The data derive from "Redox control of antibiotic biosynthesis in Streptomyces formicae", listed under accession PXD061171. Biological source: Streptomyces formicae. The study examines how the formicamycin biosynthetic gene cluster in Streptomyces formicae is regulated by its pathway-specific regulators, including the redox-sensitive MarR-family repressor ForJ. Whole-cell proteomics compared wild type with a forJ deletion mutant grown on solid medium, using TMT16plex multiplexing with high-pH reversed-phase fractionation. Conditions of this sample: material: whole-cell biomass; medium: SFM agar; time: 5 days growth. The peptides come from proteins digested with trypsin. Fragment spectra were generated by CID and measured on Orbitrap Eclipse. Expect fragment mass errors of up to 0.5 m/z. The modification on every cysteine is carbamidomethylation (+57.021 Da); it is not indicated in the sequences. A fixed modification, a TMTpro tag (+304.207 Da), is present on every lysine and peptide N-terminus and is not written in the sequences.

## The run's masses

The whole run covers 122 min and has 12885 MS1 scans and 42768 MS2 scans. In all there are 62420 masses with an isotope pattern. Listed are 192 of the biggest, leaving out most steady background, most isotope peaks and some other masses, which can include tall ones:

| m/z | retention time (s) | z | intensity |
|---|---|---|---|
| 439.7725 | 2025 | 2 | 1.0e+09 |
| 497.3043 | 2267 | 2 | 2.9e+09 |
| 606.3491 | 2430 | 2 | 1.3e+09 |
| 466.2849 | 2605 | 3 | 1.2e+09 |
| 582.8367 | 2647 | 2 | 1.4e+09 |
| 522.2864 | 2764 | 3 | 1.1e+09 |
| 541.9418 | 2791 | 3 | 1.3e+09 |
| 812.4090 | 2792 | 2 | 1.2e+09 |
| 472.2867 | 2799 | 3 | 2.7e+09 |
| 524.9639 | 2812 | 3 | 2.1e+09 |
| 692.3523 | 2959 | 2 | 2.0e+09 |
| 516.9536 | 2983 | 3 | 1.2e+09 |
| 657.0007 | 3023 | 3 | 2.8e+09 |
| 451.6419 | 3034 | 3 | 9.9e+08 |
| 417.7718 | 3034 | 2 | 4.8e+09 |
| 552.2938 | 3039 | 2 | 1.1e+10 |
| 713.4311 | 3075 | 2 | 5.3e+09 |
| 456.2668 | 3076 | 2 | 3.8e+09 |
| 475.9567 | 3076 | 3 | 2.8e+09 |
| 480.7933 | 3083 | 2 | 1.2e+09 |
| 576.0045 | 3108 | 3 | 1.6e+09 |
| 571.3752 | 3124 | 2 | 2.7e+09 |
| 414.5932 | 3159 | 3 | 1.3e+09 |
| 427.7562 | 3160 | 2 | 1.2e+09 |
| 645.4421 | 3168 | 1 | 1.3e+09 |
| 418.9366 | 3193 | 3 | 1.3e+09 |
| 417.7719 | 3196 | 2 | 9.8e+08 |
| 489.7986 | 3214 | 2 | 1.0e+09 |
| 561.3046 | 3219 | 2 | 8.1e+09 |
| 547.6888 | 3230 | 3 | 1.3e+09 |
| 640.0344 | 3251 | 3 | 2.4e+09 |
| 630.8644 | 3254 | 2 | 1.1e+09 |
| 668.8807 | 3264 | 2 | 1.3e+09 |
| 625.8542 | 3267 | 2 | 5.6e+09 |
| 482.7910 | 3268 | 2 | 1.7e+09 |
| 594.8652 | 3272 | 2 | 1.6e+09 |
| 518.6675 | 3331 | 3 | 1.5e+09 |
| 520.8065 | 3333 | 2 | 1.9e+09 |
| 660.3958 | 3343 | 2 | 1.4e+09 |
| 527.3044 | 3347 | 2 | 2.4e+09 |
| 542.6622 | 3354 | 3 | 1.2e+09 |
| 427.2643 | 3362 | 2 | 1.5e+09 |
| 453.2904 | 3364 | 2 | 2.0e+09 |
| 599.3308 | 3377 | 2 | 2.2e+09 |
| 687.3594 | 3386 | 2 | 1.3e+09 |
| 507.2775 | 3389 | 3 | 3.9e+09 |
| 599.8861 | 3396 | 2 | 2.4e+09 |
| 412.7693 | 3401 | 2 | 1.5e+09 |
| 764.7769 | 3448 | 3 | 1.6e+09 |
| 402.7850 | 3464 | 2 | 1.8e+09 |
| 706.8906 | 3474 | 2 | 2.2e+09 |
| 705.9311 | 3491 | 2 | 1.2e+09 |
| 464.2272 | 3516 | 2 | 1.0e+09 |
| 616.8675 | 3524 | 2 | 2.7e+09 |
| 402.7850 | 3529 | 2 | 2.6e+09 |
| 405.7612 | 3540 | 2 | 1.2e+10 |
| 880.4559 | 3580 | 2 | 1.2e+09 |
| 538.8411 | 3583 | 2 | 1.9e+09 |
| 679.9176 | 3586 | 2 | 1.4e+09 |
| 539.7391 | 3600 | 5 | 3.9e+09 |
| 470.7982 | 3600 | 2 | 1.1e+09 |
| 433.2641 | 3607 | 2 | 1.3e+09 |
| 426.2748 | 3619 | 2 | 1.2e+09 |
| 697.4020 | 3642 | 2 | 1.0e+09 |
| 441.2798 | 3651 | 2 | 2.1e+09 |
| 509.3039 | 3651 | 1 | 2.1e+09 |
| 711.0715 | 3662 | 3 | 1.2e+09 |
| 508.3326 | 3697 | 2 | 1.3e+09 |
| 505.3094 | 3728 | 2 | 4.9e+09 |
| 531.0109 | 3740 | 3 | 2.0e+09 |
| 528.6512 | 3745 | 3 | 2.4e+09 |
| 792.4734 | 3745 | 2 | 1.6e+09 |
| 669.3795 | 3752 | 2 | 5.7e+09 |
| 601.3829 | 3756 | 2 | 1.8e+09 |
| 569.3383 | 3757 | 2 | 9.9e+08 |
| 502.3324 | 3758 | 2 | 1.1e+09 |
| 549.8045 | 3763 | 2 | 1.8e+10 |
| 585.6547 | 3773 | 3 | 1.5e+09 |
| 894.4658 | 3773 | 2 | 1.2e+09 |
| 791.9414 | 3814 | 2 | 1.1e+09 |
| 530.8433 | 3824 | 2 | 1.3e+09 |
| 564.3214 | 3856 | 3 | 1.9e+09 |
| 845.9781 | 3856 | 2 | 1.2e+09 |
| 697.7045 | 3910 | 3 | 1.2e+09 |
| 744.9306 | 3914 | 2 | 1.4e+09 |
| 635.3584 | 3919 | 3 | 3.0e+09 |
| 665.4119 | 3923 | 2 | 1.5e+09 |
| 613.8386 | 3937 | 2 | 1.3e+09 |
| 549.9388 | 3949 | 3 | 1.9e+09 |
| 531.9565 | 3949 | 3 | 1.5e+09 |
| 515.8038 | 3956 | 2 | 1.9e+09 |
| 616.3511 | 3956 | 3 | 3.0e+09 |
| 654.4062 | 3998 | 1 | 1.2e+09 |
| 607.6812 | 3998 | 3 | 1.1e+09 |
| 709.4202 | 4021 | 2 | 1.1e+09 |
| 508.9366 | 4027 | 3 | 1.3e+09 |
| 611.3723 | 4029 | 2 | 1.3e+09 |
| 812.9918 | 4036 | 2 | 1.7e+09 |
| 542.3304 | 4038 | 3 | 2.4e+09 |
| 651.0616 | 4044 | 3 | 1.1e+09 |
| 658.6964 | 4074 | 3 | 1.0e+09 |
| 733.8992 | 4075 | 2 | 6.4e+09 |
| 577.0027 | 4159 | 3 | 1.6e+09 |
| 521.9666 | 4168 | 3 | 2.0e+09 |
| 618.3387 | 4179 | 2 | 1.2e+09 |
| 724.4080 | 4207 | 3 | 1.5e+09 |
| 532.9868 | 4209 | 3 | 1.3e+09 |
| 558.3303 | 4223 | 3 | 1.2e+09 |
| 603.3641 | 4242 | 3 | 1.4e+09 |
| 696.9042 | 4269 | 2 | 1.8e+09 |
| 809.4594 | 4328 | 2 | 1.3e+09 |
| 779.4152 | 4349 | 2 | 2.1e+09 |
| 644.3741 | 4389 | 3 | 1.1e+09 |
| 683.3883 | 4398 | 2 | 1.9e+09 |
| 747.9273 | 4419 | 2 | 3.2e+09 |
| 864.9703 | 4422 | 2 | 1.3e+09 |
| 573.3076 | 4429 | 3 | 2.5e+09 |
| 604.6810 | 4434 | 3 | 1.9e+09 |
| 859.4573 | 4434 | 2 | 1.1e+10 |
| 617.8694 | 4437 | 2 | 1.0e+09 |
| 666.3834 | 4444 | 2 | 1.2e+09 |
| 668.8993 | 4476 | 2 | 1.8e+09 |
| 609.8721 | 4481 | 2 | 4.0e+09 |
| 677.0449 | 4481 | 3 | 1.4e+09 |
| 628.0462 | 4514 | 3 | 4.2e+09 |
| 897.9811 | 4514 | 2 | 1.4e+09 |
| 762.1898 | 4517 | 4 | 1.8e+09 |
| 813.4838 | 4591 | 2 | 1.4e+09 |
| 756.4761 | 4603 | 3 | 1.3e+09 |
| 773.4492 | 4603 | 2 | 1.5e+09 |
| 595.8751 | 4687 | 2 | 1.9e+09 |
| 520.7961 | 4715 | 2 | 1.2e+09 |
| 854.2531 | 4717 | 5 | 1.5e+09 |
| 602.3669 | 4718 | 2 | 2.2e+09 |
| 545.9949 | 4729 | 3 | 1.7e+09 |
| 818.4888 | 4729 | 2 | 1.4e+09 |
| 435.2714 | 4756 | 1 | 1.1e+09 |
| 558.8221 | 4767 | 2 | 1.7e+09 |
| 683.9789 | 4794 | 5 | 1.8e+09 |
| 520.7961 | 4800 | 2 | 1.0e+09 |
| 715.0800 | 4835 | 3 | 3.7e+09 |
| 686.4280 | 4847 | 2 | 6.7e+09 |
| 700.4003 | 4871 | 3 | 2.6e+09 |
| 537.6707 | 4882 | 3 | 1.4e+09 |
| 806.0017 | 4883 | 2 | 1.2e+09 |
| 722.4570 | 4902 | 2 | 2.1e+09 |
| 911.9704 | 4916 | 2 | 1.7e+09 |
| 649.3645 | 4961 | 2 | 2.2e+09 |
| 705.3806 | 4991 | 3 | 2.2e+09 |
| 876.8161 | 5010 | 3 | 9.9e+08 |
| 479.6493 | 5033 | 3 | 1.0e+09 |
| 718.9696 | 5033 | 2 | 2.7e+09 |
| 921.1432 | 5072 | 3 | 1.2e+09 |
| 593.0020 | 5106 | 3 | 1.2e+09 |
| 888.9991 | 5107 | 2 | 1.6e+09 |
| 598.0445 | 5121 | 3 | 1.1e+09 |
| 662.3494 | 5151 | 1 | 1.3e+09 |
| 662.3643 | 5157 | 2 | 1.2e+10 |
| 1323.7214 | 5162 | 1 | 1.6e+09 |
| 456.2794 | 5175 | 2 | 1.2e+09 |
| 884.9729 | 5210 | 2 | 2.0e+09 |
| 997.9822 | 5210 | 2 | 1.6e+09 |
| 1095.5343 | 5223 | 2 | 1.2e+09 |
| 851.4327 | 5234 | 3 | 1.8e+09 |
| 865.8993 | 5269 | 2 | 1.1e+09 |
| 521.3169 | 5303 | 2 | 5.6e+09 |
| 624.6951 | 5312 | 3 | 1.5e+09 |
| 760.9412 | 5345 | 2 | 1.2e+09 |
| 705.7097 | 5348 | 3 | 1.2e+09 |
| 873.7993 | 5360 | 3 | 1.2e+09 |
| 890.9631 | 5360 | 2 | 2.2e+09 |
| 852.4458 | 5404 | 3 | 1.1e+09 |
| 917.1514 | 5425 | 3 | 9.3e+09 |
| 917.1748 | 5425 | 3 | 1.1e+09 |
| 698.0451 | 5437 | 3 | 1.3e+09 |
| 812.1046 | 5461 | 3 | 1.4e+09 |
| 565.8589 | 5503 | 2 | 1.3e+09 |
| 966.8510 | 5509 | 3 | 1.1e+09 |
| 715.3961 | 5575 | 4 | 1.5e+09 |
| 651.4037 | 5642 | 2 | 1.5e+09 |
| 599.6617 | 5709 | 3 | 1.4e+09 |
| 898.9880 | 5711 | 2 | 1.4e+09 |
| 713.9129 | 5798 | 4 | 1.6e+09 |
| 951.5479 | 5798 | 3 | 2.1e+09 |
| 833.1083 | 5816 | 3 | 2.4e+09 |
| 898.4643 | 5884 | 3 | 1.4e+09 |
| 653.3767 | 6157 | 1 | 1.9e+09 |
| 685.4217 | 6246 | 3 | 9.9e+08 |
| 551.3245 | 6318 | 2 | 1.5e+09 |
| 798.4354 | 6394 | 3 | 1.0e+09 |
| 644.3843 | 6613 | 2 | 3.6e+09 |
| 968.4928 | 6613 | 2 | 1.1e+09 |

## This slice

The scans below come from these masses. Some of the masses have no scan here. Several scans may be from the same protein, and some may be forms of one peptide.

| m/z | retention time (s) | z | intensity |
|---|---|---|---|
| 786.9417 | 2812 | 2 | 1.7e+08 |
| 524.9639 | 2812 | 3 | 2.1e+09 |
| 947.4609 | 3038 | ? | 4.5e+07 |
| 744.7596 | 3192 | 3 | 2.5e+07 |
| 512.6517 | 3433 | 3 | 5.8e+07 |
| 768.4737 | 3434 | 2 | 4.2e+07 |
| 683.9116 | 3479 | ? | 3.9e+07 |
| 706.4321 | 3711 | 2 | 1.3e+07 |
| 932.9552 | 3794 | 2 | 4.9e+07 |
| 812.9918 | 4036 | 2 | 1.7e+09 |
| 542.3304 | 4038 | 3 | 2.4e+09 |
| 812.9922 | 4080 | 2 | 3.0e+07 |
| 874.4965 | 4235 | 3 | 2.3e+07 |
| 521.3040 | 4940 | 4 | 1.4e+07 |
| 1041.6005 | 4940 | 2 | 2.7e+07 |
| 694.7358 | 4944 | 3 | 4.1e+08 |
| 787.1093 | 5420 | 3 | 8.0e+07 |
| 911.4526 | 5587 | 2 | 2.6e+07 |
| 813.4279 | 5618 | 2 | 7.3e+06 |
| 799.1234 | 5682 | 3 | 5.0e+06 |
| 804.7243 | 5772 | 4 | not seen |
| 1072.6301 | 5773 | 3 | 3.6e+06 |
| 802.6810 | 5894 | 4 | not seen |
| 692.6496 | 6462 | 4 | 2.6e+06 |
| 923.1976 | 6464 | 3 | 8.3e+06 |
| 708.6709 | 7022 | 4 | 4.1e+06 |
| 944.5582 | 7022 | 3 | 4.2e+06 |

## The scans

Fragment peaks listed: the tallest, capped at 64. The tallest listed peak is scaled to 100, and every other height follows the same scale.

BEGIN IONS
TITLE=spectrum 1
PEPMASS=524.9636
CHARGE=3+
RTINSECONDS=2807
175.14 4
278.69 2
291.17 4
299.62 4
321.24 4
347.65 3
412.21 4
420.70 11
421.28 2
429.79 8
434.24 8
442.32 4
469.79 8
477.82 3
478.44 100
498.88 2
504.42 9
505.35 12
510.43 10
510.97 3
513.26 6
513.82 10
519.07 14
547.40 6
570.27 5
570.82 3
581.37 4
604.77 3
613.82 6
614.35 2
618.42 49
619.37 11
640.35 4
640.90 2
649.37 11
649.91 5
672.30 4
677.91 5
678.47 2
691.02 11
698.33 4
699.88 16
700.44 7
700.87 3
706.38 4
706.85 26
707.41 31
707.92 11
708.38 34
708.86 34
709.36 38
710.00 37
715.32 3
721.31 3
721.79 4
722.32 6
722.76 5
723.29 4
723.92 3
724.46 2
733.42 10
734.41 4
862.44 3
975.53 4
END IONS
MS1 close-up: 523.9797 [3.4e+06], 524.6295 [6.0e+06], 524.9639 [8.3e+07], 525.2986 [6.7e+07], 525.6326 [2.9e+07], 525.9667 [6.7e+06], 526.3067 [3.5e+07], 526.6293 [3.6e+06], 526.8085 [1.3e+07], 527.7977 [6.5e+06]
Rank 1: HRLEDAISATR - high
Source protein: Chaperonin GroEL (groEL, A0A291QDT9)
Annotation:
175.14	y1
420.70	b4(2+)
434.24	y4
442.32	b1
478.44	b5(2+)
513.82	b6(2+)
519.07	precursor-H2O(3+)
547.40	y5
581.37	b2-NH3
618.42	y6
619.37	y6 13C
649.37	b9(2+)
691.02	b10-H2O(2+)
699.88	b10(2+)
733.42	y7
734.41	y7 13C
862.44	y8
975.53	y9

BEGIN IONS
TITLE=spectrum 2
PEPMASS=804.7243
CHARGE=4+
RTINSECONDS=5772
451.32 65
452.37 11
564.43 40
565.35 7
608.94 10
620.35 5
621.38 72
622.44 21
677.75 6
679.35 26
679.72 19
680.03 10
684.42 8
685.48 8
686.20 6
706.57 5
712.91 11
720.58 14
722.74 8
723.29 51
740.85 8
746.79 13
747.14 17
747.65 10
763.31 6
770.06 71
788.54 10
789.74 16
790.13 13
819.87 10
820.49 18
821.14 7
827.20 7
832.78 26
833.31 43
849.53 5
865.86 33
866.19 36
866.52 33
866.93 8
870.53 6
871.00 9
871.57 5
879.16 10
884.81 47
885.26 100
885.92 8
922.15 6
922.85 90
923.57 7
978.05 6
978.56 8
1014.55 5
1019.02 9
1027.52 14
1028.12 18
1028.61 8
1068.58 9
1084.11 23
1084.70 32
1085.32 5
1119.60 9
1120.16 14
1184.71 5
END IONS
Rank 1: KAM[Oxidation]LGDIATLTGGTVIAEEVGLK - high
Source protein: Chaperonin GroEL (groEL, A0A291QDT9)
Annotation:
451.32	y1
452.37	y1 13C
564.43	y2
565.35	y2 13C
621.38	y3
622.44	y3 13C
712.91	b8(2+)
720.58	y4
789.74	y13(2+)
849.53	y5
871.00	b11(2+)
978.05	b14(2+)
978.56	y6
1027.52	b15(2+)
1068.58	b4
1084.11	b16(2+)
1119.60	b17(2+)

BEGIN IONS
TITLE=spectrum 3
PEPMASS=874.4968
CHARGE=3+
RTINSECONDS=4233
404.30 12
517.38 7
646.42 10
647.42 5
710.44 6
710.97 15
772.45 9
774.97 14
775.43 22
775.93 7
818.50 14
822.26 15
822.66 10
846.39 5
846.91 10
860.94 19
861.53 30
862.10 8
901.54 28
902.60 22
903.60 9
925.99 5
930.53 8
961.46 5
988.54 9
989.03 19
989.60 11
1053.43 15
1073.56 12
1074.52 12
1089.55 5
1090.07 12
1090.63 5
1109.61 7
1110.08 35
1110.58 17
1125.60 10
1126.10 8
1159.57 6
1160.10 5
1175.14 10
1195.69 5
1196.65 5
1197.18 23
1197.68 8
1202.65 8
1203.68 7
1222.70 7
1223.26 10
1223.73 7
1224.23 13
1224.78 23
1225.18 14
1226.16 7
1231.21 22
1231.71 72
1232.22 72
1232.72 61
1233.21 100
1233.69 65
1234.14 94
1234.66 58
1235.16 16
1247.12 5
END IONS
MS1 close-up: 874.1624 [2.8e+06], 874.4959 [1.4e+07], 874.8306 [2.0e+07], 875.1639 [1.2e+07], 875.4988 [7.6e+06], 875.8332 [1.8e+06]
Rank 1: VLEGNLGKEGDEATGVAVVR - fairly high
Source protein: Chaperonin GroEL (groEL, A0A291QDT9)
Annotation:
404.30	b1
517.38	b2
646.42	b3
647.42	b3 13C
710.44	b8(2+)
772.45	y8
774.97	b9(2+)
846.91	y14(2+)
860.94	b11(2+)
901.54	y9
930.53	b6
989.03	y17(2+)
1053.43	y18(2+)
1073.56	y11
1090.07	b16(2+)
1110.08	y19(2+)
1125.60	b17(2+)
1175.14	b18(2+)
1202.65	y12
1203.68	y12 13C
1224.23	b19(2+)

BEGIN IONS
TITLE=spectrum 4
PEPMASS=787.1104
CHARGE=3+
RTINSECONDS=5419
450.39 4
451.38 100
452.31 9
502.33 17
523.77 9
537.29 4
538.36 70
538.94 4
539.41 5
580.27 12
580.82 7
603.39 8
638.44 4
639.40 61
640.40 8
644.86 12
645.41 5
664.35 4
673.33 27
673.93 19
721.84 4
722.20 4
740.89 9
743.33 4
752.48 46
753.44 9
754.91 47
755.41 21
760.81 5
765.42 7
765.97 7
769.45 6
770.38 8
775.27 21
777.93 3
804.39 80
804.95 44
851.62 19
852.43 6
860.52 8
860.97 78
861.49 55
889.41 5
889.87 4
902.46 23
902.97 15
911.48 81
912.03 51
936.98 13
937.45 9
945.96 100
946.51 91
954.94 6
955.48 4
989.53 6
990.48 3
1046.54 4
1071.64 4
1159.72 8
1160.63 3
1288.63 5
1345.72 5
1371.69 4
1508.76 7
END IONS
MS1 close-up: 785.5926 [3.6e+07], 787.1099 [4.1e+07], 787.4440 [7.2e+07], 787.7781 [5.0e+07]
Rank 1: WIAENAGLEGYVITSK - high
Source protein: Chaperonin GroEL (groEL, A0A291QDT9)
Annotation:
451.38	y1
452.31	y1 13C
523.77	b7(2+)
538.36	y2
580.27	b8(2+)
639.40	y3
640.40	y3 13C
644.86	b9(2+)
664.35	b10-H2O(2+)
673.33	b10(2+)
752.48	y4
753.44	y4 13C
754.91	b11(2+)
769.45	y12-H2O(2+)
804.39	b12(2+) or b4
851.62	y5
852.43	y5 13C
860.97	b13(2+)
902.46	b14-H2O(2+)
911.48	b14(2+)
945.96	b15-H2O(2+)
954.94	b15(2+)
989.53	b6
990.48	b6 13C
1046.54	b7
1071.64	y7
1159.72	b8
1160.63	b8 13C
1288.63	b9
1345.72	b10
1508.76	b11

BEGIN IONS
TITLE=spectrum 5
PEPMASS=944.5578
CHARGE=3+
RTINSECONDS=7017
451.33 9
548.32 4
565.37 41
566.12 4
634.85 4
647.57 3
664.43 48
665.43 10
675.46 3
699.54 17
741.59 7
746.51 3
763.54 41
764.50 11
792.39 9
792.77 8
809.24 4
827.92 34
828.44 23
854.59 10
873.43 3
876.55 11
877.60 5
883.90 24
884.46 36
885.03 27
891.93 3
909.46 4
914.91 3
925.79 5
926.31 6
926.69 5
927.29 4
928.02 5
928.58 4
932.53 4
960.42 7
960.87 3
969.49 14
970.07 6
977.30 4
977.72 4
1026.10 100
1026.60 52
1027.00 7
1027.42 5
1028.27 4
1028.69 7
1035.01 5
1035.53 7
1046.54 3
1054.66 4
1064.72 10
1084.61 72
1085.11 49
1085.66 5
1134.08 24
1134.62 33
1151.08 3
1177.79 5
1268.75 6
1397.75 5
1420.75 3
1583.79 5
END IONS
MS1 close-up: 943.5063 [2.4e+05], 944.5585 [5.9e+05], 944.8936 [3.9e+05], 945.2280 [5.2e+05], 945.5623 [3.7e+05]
Rank 1: PLLIIAEDVEGEALSTLVVNK - high
Source protein: Chaperonin GroEL (groEL, A0A291QDT9)
Annotation:
451.33	y1
548.32	y2-NH3
565.37	y2
664.43	y3
665.43	y3 13C
699.54	b10(2+)
741.59	b4
746.51	y4-NH3
763.54	y4
764.50	y4 13C
792.39	b12(2+)
827.92	b13(2+)
854.59	b5
876.55	y5
877.60	y5 13C
884.46	b14(2+)
925.79	b6
928.02	b15(2+)
969.49	b16-H2O(2+)
977.72	y6
1026.10	b17-H2O(2+)
1035.01	b17(2+)
1054.66	b7
1064.72	y7
1084.61	b18(2+)
1134.62	b19(2+)
1177.79	y8
1268.75	b9
1397.75	b10
1583.79	b12

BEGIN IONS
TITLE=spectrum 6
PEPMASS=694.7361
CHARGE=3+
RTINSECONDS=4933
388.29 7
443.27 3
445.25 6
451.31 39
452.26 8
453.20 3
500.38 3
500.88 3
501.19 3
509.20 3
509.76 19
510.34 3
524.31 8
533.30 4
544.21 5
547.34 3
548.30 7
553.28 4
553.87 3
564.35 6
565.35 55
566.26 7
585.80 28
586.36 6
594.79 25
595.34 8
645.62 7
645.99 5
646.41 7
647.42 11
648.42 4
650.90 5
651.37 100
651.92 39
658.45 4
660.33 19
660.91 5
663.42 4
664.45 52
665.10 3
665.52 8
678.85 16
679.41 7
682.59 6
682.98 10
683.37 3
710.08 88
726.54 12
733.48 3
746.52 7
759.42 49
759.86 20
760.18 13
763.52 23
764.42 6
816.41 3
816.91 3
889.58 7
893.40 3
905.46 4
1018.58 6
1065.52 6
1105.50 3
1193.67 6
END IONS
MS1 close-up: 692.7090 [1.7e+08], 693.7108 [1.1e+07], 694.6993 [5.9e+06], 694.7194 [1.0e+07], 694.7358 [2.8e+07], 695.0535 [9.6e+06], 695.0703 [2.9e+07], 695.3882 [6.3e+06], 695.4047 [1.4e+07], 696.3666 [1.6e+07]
Compared with scan 5, the neutral mass is about 749.47 Da lighter. The peaks in common include scan 5's y1, y2, y3 and y4. Moved by the same mass, divided by the ion's charge: that scan's b14(2+) to 509.76 (b7(2+) here), b17(2+) to 660.33 (b10(2+) here), b18(2+) to 710.08 (b11(2+) here), b19(2+) to 759.42 (b12(2+) here).
Rank 1: DVEGEALSTLVVNK - high
Source protein: Chaperonin GroEL (groEL, A0A291QDT9)
Annotation:
451.31	y1
452.26	y1 13C
509.76	b7(2+)
547.34	y2-H2O
565.35	y2
566.26	y2 13C
594.79	b9-H2O(2+)
647.42	y3-NH3
651.37	b10-H2O(2+)
660.33	b10(2+)
664.45	y3
710.08	b11(2+)
746.52	y4-NH3
759.42	b12(2+)
763.52	y4
764.42	y4 13C
905.46	b6
1018.58	b7
1105.50	b8

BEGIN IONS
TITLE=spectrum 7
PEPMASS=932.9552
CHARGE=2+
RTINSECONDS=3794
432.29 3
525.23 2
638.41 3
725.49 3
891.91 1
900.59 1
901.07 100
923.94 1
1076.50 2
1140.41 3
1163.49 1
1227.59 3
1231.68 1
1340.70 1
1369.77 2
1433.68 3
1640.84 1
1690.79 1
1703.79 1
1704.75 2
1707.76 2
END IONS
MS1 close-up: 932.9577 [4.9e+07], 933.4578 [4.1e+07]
Rank 1: GYLSPYM[Oxidation]VSDQER - fairly high
Source protein: Chaperonin GroEL (groEL, A0A291QDT9)
Annotation:
432.29	y3
638.41	b3
725.49	b4
1140.41	y9
1227.59	y10
1231.68	b8
1433.68	b10
1690.79	b12

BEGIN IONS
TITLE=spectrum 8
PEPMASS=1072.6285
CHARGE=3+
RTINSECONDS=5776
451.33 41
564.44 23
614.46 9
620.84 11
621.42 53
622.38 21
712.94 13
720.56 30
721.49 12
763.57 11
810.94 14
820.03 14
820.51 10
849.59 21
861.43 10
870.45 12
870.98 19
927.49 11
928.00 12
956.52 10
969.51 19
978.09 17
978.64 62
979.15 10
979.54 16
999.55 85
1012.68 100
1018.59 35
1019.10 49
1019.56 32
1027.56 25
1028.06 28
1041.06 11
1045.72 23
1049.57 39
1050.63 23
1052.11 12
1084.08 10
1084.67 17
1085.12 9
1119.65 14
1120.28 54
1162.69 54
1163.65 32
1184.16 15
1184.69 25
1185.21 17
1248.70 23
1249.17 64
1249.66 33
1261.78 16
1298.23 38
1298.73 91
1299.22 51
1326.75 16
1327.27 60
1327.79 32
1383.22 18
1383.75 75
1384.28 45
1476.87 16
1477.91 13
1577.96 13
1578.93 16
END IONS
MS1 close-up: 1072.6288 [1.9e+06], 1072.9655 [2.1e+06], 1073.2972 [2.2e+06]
Same neutral mass as scan 2, at another charge and at about the same time. Recurring here: scan 2's b16(2+), b17(2+), y1, y2, y3, y4, y5 and y6.
Rank 1: KAM[Oxidation]LGDIATLTGGTVIAEEVGLK - high
Source protein: Chaperonin GroEL (groEL, A0A291QDT9)
Annotation:
451.33	y1
564.44	y2
620.84	b6(2+)
621.42	y3
622.38	y3 13C
712.94	b8(2+)
720.56	y4
721.49	y4 13C
763.57	b9(2+)
820.03	b10(2+)
849.59	y5
870.98	b11(2+)
928.00	b13(2+)
969.51	b14-NH3(2+) or b14-H2O(2+)
978.09	b14(2+)
978.64	y6
1018.59	b15-H2O(2+)
1028.06	b15(2+)
1049.57	y7
1084.08	b16(2+)
1119.65	b17(2+)
1162.69	y8
1163.65	y8 13C
1184.16	b18(2+)
1249.17	b19(2+)
1261.78	y9
1298.73	b20(2+)
1326.75	b21(2+)
1383.75	b22(2+)
1476.87	y12
1477.91	y12 13C
1577.96	y13

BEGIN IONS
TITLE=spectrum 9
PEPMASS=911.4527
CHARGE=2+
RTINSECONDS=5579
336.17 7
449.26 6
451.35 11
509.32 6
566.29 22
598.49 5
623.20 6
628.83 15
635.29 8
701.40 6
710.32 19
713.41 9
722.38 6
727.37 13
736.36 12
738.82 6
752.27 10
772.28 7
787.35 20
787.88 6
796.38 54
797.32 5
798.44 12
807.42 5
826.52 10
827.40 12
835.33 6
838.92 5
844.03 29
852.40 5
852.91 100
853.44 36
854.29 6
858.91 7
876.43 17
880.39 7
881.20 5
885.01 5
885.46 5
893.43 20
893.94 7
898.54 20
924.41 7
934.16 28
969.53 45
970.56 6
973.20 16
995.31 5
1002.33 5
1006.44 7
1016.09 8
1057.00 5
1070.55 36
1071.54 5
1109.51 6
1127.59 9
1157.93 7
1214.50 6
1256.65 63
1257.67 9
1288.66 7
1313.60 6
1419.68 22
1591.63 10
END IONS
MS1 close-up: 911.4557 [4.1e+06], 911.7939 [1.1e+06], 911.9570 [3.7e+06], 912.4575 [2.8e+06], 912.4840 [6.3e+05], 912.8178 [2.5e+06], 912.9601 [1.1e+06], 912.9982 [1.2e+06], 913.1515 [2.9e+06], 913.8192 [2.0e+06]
Rank 1: GFGFNAATGEYGDLV - high
Source protein: Chaperonin GroEL (groEL, A0A291QDT9)
Annotation:
509.32	b2
566.29	y5 or b3
713.41	b4
752.27	y7
827.40	b5
835.33	y8-H2O
853.44	y8
854.29	y8 13C
880.39	b6-H2O
898.54	b6
924.41	y9
969.53	b7
970.56	b7 13C
1070.55	b8
1071.54	b8 13C
1127.59	b9
1256.65	y12 or b10
1313.60	y13
1419.68	b11
1591.63	b13

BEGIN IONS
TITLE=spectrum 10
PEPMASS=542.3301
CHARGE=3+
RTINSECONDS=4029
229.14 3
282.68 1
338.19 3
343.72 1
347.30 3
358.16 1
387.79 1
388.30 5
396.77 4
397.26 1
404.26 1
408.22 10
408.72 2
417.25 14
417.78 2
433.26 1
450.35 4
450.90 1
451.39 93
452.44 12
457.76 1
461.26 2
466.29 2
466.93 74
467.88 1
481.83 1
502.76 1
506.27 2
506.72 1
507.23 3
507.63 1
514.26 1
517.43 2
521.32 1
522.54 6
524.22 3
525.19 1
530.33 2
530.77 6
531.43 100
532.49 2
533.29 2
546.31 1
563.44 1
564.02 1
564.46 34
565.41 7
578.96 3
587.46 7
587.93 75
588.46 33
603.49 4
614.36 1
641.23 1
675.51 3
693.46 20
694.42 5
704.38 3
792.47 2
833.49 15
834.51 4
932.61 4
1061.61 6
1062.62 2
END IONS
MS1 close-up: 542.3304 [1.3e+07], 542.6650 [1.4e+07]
Rank 1: VGAATEVELK - high
Source protein: Chaperonin GroEL (groEL, A0A291QDT9)
Annotation:
347.30	y3(2+)
396.77	y4(2+)
408.22	b6-H2O(2+)
417.25	b6(2+)
451.39	y1
452.44	y1 13C
466.93	b7(2+)
531.43	b8(2+)
564.46	y2
565.41	y2 13C
578.96	b9-H2O(2+)
587.93	b9(2+)
603.49	b4
675.51	y3-H2O
693.46	y3
694.42	y3 13C
704.38	b5
833.49	b6
834.51	b6 13C
932.61	b7
1061.61	b8
1062.62	b8 13C

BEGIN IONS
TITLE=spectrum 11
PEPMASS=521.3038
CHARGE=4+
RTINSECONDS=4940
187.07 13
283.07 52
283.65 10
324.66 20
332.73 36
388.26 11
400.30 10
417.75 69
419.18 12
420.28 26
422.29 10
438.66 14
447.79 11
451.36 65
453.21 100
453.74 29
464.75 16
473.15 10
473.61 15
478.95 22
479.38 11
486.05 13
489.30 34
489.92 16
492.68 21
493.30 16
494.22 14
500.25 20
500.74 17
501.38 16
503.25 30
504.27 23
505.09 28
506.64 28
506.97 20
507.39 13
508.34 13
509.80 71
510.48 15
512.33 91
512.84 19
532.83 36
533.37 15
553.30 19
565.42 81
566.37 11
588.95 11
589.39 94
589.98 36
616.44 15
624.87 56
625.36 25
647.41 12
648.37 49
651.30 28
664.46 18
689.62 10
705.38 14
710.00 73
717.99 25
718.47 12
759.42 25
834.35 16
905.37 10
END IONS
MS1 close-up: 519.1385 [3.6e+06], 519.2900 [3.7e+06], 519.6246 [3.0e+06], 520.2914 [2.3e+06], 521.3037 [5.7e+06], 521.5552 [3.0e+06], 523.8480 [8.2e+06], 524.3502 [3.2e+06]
The same neutral mass as scan 6, at another charge and at about the same time. Shared peaks include that scan's b6, b7(2+), b11(2+), b12(2+), y1, y2 and y3.
Rank 1: DVEGEALSTLVVNK - high
Source protein: Chaperonin GroEL (groEL, A0A291QDT9)
Annotation:
332.73	y3(2+)
420.28	b1
451.36	y1
509.80	b7(2+)
532.83	y7(2+)
553.30	b8(2+)
565.42	y2
566.37	y2 13C
589.39	y8(2+)
624.87	y9(2+)
647.41	y3-NH3
648.37	b3
664.46	y3
689.62	y10(2+)
705.38	b4
710.00	b11(2+)
717.99	y11(2+)
759.42	b12(2+)
834.35	b5
905.37	b6

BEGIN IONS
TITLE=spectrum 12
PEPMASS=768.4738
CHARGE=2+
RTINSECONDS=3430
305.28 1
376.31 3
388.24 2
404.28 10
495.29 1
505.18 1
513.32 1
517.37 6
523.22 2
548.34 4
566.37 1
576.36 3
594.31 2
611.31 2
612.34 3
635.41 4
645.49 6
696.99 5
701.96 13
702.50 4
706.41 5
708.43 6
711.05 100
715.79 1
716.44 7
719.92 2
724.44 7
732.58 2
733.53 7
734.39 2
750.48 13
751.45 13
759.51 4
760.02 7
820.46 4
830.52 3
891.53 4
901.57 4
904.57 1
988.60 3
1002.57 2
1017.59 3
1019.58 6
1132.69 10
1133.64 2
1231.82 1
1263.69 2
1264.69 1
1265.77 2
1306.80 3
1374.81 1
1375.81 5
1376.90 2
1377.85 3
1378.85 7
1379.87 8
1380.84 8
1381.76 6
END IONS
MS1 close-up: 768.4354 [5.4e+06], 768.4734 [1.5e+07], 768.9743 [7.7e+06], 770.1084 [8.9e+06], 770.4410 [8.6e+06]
Rank 1: VIQANASKP - high
Source protein: Chaperonin GroEL (groEL, A0A291QDT9)
Annotation:
376.31	a1
404.28	b1
517.37	b2
548.34	y2
635.41	y3
645.49	b3
701.96	b8-H2O(2+)
706.41	y4
711.05	b8(2+)
716.44	b4
759.51	precursor-H2O(2+)
820.46	y5
830.52	b5
891.53	y6
901.57	b6
988.60	b7
1019.58	y7
1132.69	y8
1133.64	y8 13C

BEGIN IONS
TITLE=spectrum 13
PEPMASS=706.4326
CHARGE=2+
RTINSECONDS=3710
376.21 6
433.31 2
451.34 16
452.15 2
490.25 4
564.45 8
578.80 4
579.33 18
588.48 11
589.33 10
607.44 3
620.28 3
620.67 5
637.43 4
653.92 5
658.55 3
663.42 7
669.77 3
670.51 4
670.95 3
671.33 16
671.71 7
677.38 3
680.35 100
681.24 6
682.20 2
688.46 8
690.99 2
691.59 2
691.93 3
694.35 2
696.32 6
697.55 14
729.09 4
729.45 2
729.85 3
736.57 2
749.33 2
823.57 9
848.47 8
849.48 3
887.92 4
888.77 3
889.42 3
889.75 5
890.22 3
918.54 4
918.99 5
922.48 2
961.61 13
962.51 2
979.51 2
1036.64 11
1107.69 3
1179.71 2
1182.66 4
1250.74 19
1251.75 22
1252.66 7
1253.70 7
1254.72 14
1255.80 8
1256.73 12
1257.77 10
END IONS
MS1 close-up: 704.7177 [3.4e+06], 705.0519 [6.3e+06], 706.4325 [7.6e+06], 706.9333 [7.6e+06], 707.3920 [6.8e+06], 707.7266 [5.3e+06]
Rank 1: AGGVCVIK - high
Source protein: Chaperonin GroEL (groEL, A0A291QDT9)
Annotation:
376.21	b1
451.34	y1
452.15	y1 13C
564.45	y2
663.42	y3
697.55	precursor-H2O(2+)
749.33	b5
823.57	y4
848.47	b6
849.48	b6 13C
961.61	b7
1036.64	y7

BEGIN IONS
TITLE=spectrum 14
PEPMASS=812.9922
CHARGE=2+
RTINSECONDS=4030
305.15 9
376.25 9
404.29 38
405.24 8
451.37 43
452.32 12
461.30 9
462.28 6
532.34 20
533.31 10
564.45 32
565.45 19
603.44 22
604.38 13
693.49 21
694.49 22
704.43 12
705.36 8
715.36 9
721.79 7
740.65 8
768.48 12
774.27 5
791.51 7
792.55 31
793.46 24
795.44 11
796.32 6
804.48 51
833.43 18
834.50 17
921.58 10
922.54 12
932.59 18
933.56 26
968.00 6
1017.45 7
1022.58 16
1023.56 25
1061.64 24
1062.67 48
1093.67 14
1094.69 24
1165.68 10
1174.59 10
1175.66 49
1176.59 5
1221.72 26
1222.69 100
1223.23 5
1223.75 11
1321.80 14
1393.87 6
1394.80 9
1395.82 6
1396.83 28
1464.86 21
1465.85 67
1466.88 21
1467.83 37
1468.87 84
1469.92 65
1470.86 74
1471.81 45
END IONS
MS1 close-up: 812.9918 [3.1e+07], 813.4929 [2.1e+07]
Same neutral mass as scan 10, in a different charge state and at about the same time. The peaks in common include that scan's b4, b5, b6, b7, b8, y1, y2 and y3.
Rank 1: VGAATEVELK - high
Source protein: Chaperonin GroEL (groEL, A0A291QDT9)
Annotation:
376.25	a1
404.29	b1
405.24	b1 13C
451.37	y1
452.32	y1 13C
461.30	b2
532.34	b3
564.45	y2
603.44	b4
693.49	y3
704.43	b5
792.55	y4
804.48	precursor-H2O(2+)
833.43	b6
921.58	y5
932.59	b7
1022.58	y6
1061.64	b8
1093.67	y7
1174.59	b9
1221.72	y9

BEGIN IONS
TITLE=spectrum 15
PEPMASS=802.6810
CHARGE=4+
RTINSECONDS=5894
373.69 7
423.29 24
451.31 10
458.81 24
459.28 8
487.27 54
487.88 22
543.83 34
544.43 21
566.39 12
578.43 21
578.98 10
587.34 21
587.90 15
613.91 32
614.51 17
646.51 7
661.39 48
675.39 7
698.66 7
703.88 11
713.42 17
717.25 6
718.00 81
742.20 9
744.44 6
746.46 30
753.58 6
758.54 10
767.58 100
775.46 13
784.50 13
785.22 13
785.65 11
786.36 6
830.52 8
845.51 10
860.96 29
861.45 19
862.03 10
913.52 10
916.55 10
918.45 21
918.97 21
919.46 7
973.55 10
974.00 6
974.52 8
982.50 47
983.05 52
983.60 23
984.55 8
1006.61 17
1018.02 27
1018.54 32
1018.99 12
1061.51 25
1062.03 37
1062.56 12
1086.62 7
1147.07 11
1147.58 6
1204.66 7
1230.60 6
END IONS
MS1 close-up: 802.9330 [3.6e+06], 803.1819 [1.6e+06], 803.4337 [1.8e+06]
Rank 1: ADIAAVAGLSAQDPQVGELIAEAM[Oxidation]DK - high
Source protein: Chaperonin GroEL (groEL, A0A291QDT9)
Annotation:
373.69	b5(2+)
451.31	y1
487.27	b8(2+)
543.83	b9(2+)
566.39	y2
675.39	b4
713.42	y3
744.44	b13(2+)
746.46	b5
784.50	y4
845.51	b6
860.96	y13(2+)
913.52	y5
916.55	b7
918.45	y14(2+)
973.55	b8
982.50	y15(2+)
1018.02	y16(2+)
1062.03	y17(2+)
1086.62	b9
1147.07	y19(2+)

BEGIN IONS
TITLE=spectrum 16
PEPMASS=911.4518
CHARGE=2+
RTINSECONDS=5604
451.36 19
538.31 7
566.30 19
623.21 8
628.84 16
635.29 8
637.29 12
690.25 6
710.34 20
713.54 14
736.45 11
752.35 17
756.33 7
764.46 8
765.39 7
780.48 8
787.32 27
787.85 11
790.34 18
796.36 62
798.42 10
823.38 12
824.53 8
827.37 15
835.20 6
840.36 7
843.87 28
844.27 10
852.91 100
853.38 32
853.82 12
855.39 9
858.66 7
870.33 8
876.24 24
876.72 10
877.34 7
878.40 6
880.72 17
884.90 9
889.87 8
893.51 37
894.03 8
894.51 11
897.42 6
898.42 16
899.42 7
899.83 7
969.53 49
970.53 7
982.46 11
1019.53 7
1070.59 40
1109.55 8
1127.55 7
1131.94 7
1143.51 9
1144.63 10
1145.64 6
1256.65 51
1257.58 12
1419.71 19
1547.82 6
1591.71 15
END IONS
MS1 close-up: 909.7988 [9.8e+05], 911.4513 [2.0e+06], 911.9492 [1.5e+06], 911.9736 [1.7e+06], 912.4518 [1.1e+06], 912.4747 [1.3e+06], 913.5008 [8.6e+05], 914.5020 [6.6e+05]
Same precursor as scan 9 and at about the same time. Recurring here: that scan's b6, b7, b8, b9, b11, b13, y7 and y8.
Rank 1: GFGFNAATGEYGDLV - high
Source protein: Chaperonin GroEL (groEL, A0A291QDT9)
Annotation:
538.31	a3
566.30	y5 or b3
713.54	b4
752.35	y7
827.37	b5
853.38	y8
898.42	b6
899.42	b6 13C
969.53	b7
970.53	b7 13C
1070.59	b8
1127.55	b9
1256.65	y12 or b10
1419.71	b11
1591.71	b13

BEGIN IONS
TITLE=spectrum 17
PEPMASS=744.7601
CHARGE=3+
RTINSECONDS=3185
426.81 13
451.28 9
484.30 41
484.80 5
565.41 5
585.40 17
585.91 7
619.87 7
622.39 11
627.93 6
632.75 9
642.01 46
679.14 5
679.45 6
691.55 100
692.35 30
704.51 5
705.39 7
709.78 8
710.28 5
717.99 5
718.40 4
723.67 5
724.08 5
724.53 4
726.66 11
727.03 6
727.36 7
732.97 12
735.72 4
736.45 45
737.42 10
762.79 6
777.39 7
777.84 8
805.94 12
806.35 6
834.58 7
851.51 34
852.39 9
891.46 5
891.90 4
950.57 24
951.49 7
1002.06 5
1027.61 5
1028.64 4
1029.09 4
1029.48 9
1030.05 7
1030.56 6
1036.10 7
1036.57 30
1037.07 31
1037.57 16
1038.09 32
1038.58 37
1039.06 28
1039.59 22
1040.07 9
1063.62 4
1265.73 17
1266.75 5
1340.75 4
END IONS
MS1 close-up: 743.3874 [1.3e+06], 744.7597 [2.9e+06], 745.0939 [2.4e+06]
Rank 1: KDDTTIVDGGGNK - high
Source protein: Chaperonin GroEL (groEL, A0A291QDT9)
Annotation:
451.28	y1
484.30	b3(2+)
565.41	y2
585.40	b5(2+)
622.39	y3
642.01	b6(2+)
679.45	y4
691.55	b7(2+)
718.40	y5-H2O
736.45	y5
737.42	y5 13C
777.84	b9(2+)
805.94	b10(2+)
851.51	y6
852.39	y6 13C
891.46	b12(2+)
950.57	y7
951.49	y7 13C
1063.62	y8
1265.73	y10
1266.75	y10 13C

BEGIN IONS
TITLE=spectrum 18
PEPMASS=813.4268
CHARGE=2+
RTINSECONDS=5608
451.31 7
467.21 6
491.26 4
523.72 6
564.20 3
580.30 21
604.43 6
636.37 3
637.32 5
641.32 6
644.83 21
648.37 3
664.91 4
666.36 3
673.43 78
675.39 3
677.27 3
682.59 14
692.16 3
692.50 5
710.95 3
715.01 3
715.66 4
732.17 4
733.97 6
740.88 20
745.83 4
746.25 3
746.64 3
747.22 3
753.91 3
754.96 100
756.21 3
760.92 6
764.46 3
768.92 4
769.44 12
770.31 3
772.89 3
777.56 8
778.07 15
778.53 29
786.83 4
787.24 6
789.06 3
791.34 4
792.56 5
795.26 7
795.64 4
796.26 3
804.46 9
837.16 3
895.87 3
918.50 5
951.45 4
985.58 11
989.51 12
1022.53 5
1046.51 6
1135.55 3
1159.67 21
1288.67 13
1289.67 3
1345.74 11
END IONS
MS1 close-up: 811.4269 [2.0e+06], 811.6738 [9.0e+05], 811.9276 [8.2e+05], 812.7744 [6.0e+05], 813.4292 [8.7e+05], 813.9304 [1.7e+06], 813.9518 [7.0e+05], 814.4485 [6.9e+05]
Relative to scan 4, the neutral mass is about 733.47 Da lighter. The peaks in common include scan 4's b6, b7, b8, b9 and b10.
Rank 1: WIAENAGLEGYV - high
Source protein: Chaperonin GroEL (groEL, A0A291QDT9)
Annotation:
467.21	y4
491.26	b1
580.30	y5
604.43	b2
637.32	y6
675.39	b3
918.50	b5
951.45	y9
989.51	b6
1022.53	y10
1046.51	b7
1135.55	y11
1159.67	b8
1288.67	b9
1289.67	b9 13C
1345.74	b10

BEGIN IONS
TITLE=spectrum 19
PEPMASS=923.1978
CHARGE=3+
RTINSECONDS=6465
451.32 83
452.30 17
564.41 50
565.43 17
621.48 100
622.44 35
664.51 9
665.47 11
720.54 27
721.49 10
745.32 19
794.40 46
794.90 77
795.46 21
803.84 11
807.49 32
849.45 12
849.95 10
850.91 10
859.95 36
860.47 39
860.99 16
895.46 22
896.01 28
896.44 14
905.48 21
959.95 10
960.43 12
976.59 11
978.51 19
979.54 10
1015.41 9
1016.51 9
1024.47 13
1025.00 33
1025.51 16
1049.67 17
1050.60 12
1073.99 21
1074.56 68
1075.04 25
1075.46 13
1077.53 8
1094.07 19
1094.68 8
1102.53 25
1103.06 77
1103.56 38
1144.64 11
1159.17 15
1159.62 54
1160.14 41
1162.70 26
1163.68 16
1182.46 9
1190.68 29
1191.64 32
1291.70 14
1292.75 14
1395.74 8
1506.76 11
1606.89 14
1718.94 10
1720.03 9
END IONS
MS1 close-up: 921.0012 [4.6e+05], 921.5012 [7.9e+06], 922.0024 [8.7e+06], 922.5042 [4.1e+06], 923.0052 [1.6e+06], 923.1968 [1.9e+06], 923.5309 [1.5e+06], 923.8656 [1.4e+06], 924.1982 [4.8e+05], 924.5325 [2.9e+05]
Against scan 8, the neutral mass is about 448.29 Da lighter. The peaks in common include scan 8's y1, y2, y3, y4, y5, y6, y7 and y8. Shifted by that mass, divided by the ion's charge: scan 8's b15(2+) to 803.84 (b14(2+) here), b17(2+) to 895.46 (b16(2+) here), b18(2+) to 959.95 (b17(2+) here), b19(2+) to 1025.00 (b18(2+) here), b21(2+) to 1103.06 (b20(2+) here).
Rank 1: AMLGDIATLTGGTVIAEEVGLK - high
Source protein: Chaperonin GroEL (groEL, A0A291QDT9)
Annotation:
451.32	y1
452.30	y1 13C
564.41	y2
565.43	y2 13C
621.48	y3
622.44	y3 13C
720.54	y4
721.49	y4 13C
794.40	b14-H2O(2+)
803.84	b14(2+)
849.45	y5
860.47	b15(2+)
895.46	b16(2+)
905.48	b6
959.95	b17(2+)
976.59	b7
978.51	y6
979.54	y6 13C
1025.00	b18(2+)
1049.67	y7
1050.60	y7 13C
1073.99	b19(2+)
1075.04	y19(2+)
1077.53	b8
1103.06	b20(2+)
1144.64	y8-H2O
1159.62	b21(2+)
1162.70	y8
1163.68	y8 13C
1190.68	b9
1291.70	b10
1292.75	b10 13C
1506.76	b13
1718.94	b15
1720.03	b15 13C

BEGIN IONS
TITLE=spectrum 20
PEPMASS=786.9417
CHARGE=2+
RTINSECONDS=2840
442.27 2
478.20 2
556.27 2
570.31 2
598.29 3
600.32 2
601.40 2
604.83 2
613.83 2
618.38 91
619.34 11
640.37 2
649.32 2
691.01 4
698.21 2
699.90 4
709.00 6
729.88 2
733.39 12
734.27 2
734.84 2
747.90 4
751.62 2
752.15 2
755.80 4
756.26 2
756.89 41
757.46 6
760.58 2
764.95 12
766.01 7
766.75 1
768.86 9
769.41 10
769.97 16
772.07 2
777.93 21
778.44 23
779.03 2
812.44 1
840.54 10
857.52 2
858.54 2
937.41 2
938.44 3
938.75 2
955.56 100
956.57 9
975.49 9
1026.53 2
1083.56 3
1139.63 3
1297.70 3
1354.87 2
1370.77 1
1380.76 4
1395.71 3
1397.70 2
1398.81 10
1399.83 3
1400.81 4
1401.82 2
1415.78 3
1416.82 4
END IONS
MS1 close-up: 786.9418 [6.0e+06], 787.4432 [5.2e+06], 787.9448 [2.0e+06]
Same neutral mass as scan 1, in a different charge state. The peaks in common include that scan's b1, y6, y7 and y9.
Rank 1: HRLEDAISATR - high
Source protein: Chaperonin GroEL (groEL, A0A291QDT9)
Annotation:
442.27	b1
598.29	b2
600.32	y6-H2O
618.38	y6
619.34	y6 13C
733.39	y7
734.27	y7 13C
777.93	precursor-H2O(2+)
840.54	b4
938.44	b5-NH3
955.56	b5
956.57	b5 13C
975.49	y9
1026.53	b6
1139.63	b7
1297.70	b9
1380.76	b10-H2O
1398.81	b10
1399.83	b10 13C

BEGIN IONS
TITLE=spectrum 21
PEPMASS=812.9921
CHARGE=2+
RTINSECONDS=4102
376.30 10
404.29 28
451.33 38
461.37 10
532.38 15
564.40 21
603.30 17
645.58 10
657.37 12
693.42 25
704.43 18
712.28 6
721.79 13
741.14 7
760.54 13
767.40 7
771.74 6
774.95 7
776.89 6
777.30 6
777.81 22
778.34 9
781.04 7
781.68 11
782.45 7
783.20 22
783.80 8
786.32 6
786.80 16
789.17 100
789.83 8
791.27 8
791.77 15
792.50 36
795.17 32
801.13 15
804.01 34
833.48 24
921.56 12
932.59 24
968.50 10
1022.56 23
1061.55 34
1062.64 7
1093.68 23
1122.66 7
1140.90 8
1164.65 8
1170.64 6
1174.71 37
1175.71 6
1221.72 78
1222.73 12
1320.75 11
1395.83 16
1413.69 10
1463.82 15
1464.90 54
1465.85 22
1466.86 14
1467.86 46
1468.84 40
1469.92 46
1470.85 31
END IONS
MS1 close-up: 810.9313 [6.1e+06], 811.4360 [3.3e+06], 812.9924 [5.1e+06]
Same precursor as scan 14. Shared peaks include scan 14's y1, y2, y3, y4, y5, y6, y7 and y9.
Rank 1: VGAATEVELK - high
Source protein: Chaperonin GroEL (groEL, A0A291QDT9)
Annotation:
376.30	a1
404.29	b1
451.33	y1
461.37	b2
532.38	b3
564.40	y2
603.30	b4
693.42	y3
704.43	b5
792.50	y4
804.01	precursor-H2O(2+)
833.48	b6
921.56	y5
932.59	b7
1022.56	y6
1061.55	b8
1062.64	b8 13C
1093.68	y7
1164.65	y8
1174.71	b9
1175.71	b9 13C
1221.72	y9
1222.73	y9 13C

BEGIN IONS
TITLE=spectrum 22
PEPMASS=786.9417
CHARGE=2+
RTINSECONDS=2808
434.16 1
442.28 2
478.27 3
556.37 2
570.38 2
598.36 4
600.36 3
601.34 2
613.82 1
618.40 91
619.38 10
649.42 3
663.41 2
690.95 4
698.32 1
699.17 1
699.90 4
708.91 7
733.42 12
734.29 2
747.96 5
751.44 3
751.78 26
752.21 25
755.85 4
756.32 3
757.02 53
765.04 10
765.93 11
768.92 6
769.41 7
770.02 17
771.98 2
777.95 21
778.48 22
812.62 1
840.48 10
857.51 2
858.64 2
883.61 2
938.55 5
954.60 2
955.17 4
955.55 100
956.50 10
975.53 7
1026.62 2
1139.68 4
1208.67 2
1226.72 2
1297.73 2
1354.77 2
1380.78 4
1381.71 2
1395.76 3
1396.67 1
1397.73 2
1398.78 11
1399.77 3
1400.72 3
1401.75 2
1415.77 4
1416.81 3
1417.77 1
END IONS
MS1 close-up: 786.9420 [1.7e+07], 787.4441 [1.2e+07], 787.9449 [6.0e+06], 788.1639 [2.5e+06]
Same precursor as scan 20. The peaks in common include scan 20's b5, b6, b7, b9, b10, y6, y7 and y9.
Rank 1: HRLEDAISATR - high
Source protein: Chaperonin GroEL (groEL, A0A291QDT9)
Annotation:
442.28	b1
570.38	a2
598.36	b2
600.36	y6-H2O
618.40	y6
619.38	y6 13C
649.42	b9(2+)
733.42	y7
734.29	y7 13C
777.95	precursor-H2O(2+)
840.48	b4
938.55	b5-NH3
955.55	b5
956.50	b5 13C
975.53	y9
1026.62	b6
1139.68	b7
1208.67	b8-H2O
1226.72	b8
1297.73	b9
1380.78	b10-H2O
1398.78	b10
1399.77	b10 13C

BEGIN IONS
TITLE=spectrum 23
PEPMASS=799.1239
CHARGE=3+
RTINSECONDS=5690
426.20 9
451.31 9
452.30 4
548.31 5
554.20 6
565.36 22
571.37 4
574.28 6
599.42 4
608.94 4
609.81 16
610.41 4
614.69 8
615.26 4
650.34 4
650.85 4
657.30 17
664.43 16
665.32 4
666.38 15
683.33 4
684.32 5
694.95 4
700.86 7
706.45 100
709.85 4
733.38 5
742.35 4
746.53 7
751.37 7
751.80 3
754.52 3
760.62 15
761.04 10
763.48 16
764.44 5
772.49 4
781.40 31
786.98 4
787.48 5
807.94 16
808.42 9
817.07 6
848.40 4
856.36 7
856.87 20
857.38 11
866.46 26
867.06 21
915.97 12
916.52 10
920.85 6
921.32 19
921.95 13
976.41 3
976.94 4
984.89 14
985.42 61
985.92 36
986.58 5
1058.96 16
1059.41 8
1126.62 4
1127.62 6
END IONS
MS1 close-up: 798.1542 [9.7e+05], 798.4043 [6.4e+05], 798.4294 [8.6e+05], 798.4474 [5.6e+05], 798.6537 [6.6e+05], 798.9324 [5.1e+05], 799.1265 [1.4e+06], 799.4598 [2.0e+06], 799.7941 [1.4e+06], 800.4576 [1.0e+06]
Compared with scan 6, the neutral mass is about 313.16 Da heavier. Shared peaks include that scan's y1, y2, y3 and y4. Moved by the same mass, divided by the ion's charge: scan 6's b7(2+) to 666.38 (b10(2+) here), b10(2+) to 817.07 (b13(2+) here), b11(2+) to 866.46 (b14(2+) here), b12(2+) to 915.97 (b15(2+) here).
Rank 1: IAEDVEGEALSTLVVNK - fairly high
Source protein: Chaperonin GroEL (groEL, A0A291QDT9)
Annotation:
451.31	y1
548.31	y2-NH3
565.36	y2
609.81	b9(2+)
657.30	b10-H2O(2+)
664.43	y3
665.32	y3 13C
666.38	b10(2+)
733.38	b4
760.62	b12(2+)
763.48	y4
764.44	y4 13C
807.94	b13-H2O(2+)
817.07	b13(2+)
857.38	b14-H2O(2+)
866.46	b14(2+)
915.97	b15(2+)

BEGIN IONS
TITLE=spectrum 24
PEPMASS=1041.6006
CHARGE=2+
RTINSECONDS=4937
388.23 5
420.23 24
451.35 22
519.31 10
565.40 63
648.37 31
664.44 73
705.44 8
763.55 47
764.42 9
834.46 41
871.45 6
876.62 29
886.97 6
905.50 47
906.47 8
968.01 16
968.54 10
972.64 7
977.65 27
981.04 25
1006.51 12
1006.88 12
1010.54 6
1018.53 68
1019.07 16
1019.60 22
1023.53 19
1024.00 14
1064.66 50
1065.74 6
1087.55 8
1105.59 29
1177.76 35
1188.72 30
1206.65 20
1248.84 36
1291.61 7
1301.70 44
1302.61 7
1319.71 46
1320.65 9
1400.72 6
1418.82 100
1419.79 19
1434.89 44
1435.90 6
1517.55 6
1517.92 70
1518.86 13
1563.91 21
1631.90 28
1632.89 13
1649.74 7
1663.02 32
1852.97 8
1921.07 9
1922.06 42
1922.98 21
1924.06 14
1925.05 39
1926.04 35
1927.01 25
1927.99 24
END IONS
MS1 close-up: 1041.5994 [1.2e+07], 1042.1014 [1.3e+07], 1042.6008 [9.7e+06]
The same neutral mass as scan 6, at another charge and at about the same time. The peaks in common include that scan's b6, b7, b8, y1, y2, y3 and y4.
Rank 1: DVEGEALSTLVVNK - high
Source protein: Chaperonin GroEL (groEL, A0A291QDT9)
Annotation:
420.23	b1
451.35	y1
519.31	b2
565.40	y2
648.37	b3
664.44	y3
705.44	b4
763.55	y4
764.42	y4 13C
834.46	b5
876.62	y5
905.50	b6
906.47	b6 13C
977.65	y6
1018.53	b7
1064.66	y7
1065.74	y7 13C
1087.55	b8-H2O
1105.59	b8
1177.76	y8
1188.72	b9-H2O
1206.65	b9
1248.84	y9
1291.61	a10
1301.70	b10-H2O
1302.61	b10-H2O 13C
1319.71	b10
1320.65	b10 13C
1400.72	b11-H2O
1418.82	b11
1419.79	b11 13C
1434.89	y11
1435.90	y11 13C
1517.92	b12
1518.86	b12 13C
1563.91	y12
1631.90	b13
1632.89	b13 13C
1663.02	y13

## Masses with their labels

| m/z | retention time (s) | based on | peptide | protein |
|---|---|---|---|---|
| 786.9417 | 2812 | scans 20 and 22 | HRLEDAISATR | groEL |
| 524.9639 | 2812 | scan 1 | HRLEDAISATR | groEL |
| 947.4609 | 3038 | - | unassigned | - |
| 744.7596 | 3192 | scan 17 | KDDTTIVDGGGNK | groEL |
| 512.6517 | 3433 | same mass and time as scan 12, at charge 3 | VIQANASKP | groEL |
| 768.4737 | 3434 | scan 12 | VIQANASKP | groEL |
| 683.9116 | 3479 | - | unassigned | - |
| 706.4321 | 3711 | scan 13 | AGGVCVIK | groEL |
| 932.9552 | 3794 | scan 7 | GYLSPYM[Oxidation]VSDQER | groEL |
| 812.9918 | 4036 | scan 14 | VGAATEVELK | groEL |
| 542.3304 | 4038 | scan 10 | VGAATEVELK | groEL |
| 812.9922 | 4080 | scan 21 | VGAATEVELK | groEL |
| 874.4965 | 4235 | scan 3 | VLEGNLGKEGDEATGVAVVR | groEL |
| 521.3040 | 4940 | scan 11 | DVEGEALSTLVVNK | groEL |
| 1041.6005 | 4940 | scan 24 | DVEGEALSTLVVNK | groEL |
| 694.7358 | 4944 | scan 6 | DVEGEALSTLVVNK | groEL |
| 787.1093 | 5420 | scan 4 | WIAENAGLEGYVITSK | groEL |
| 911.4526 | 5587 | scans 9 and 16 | GFGFNAATGEYGDLV | groEL |
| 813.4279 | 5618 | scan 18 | WIAENAGLEGYV | groEL |
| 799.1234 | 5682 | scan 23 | IAEDVEGEALSTLVVNK | groEL |
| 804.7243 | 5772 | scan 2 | KAM[Oxidation]LGDIATLTGGTVIAEEVGLK | groEL |
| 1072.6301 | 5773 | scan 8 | KAM[Oxidation]LGDIATLTGGTVIAEEVGLK | groEL |
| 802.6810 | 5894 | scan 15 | ADIAAVAGLSAQDPQVGELIAEAM[Oxidation]DK | groEL |
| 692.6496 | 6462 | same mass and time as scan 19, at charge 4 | AMLGDIATLTGGTVIAEEVGLK | groEL |
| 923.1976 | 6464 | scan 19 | AMLGDIATLTGGTVIAEEVGLK | groEL |
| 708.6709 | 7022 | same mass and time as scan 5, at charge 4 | PLLIIAEDVEGEALSTLVVNK | groEL |
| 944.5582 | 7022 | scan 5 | PLLIIAEDVEGEALSTLVVNK | groEL |

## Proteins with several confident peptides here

- Scans 1, 2, 3, 4, 5, 6, 7, 8, 9, 10, 11, 12, 13, 14, 15, 16, 17, 18, 19, 20, 21, 22, 23 and 24: 16 peptides of Chaperonin GroEL (groEL, A0A291QDT9). These scans cover residues 141-166, 196-208, 238-266, 286-308, 327-339, 373-390, 394-404, 425-444, 453-468 and 475-489 of its 542 residues.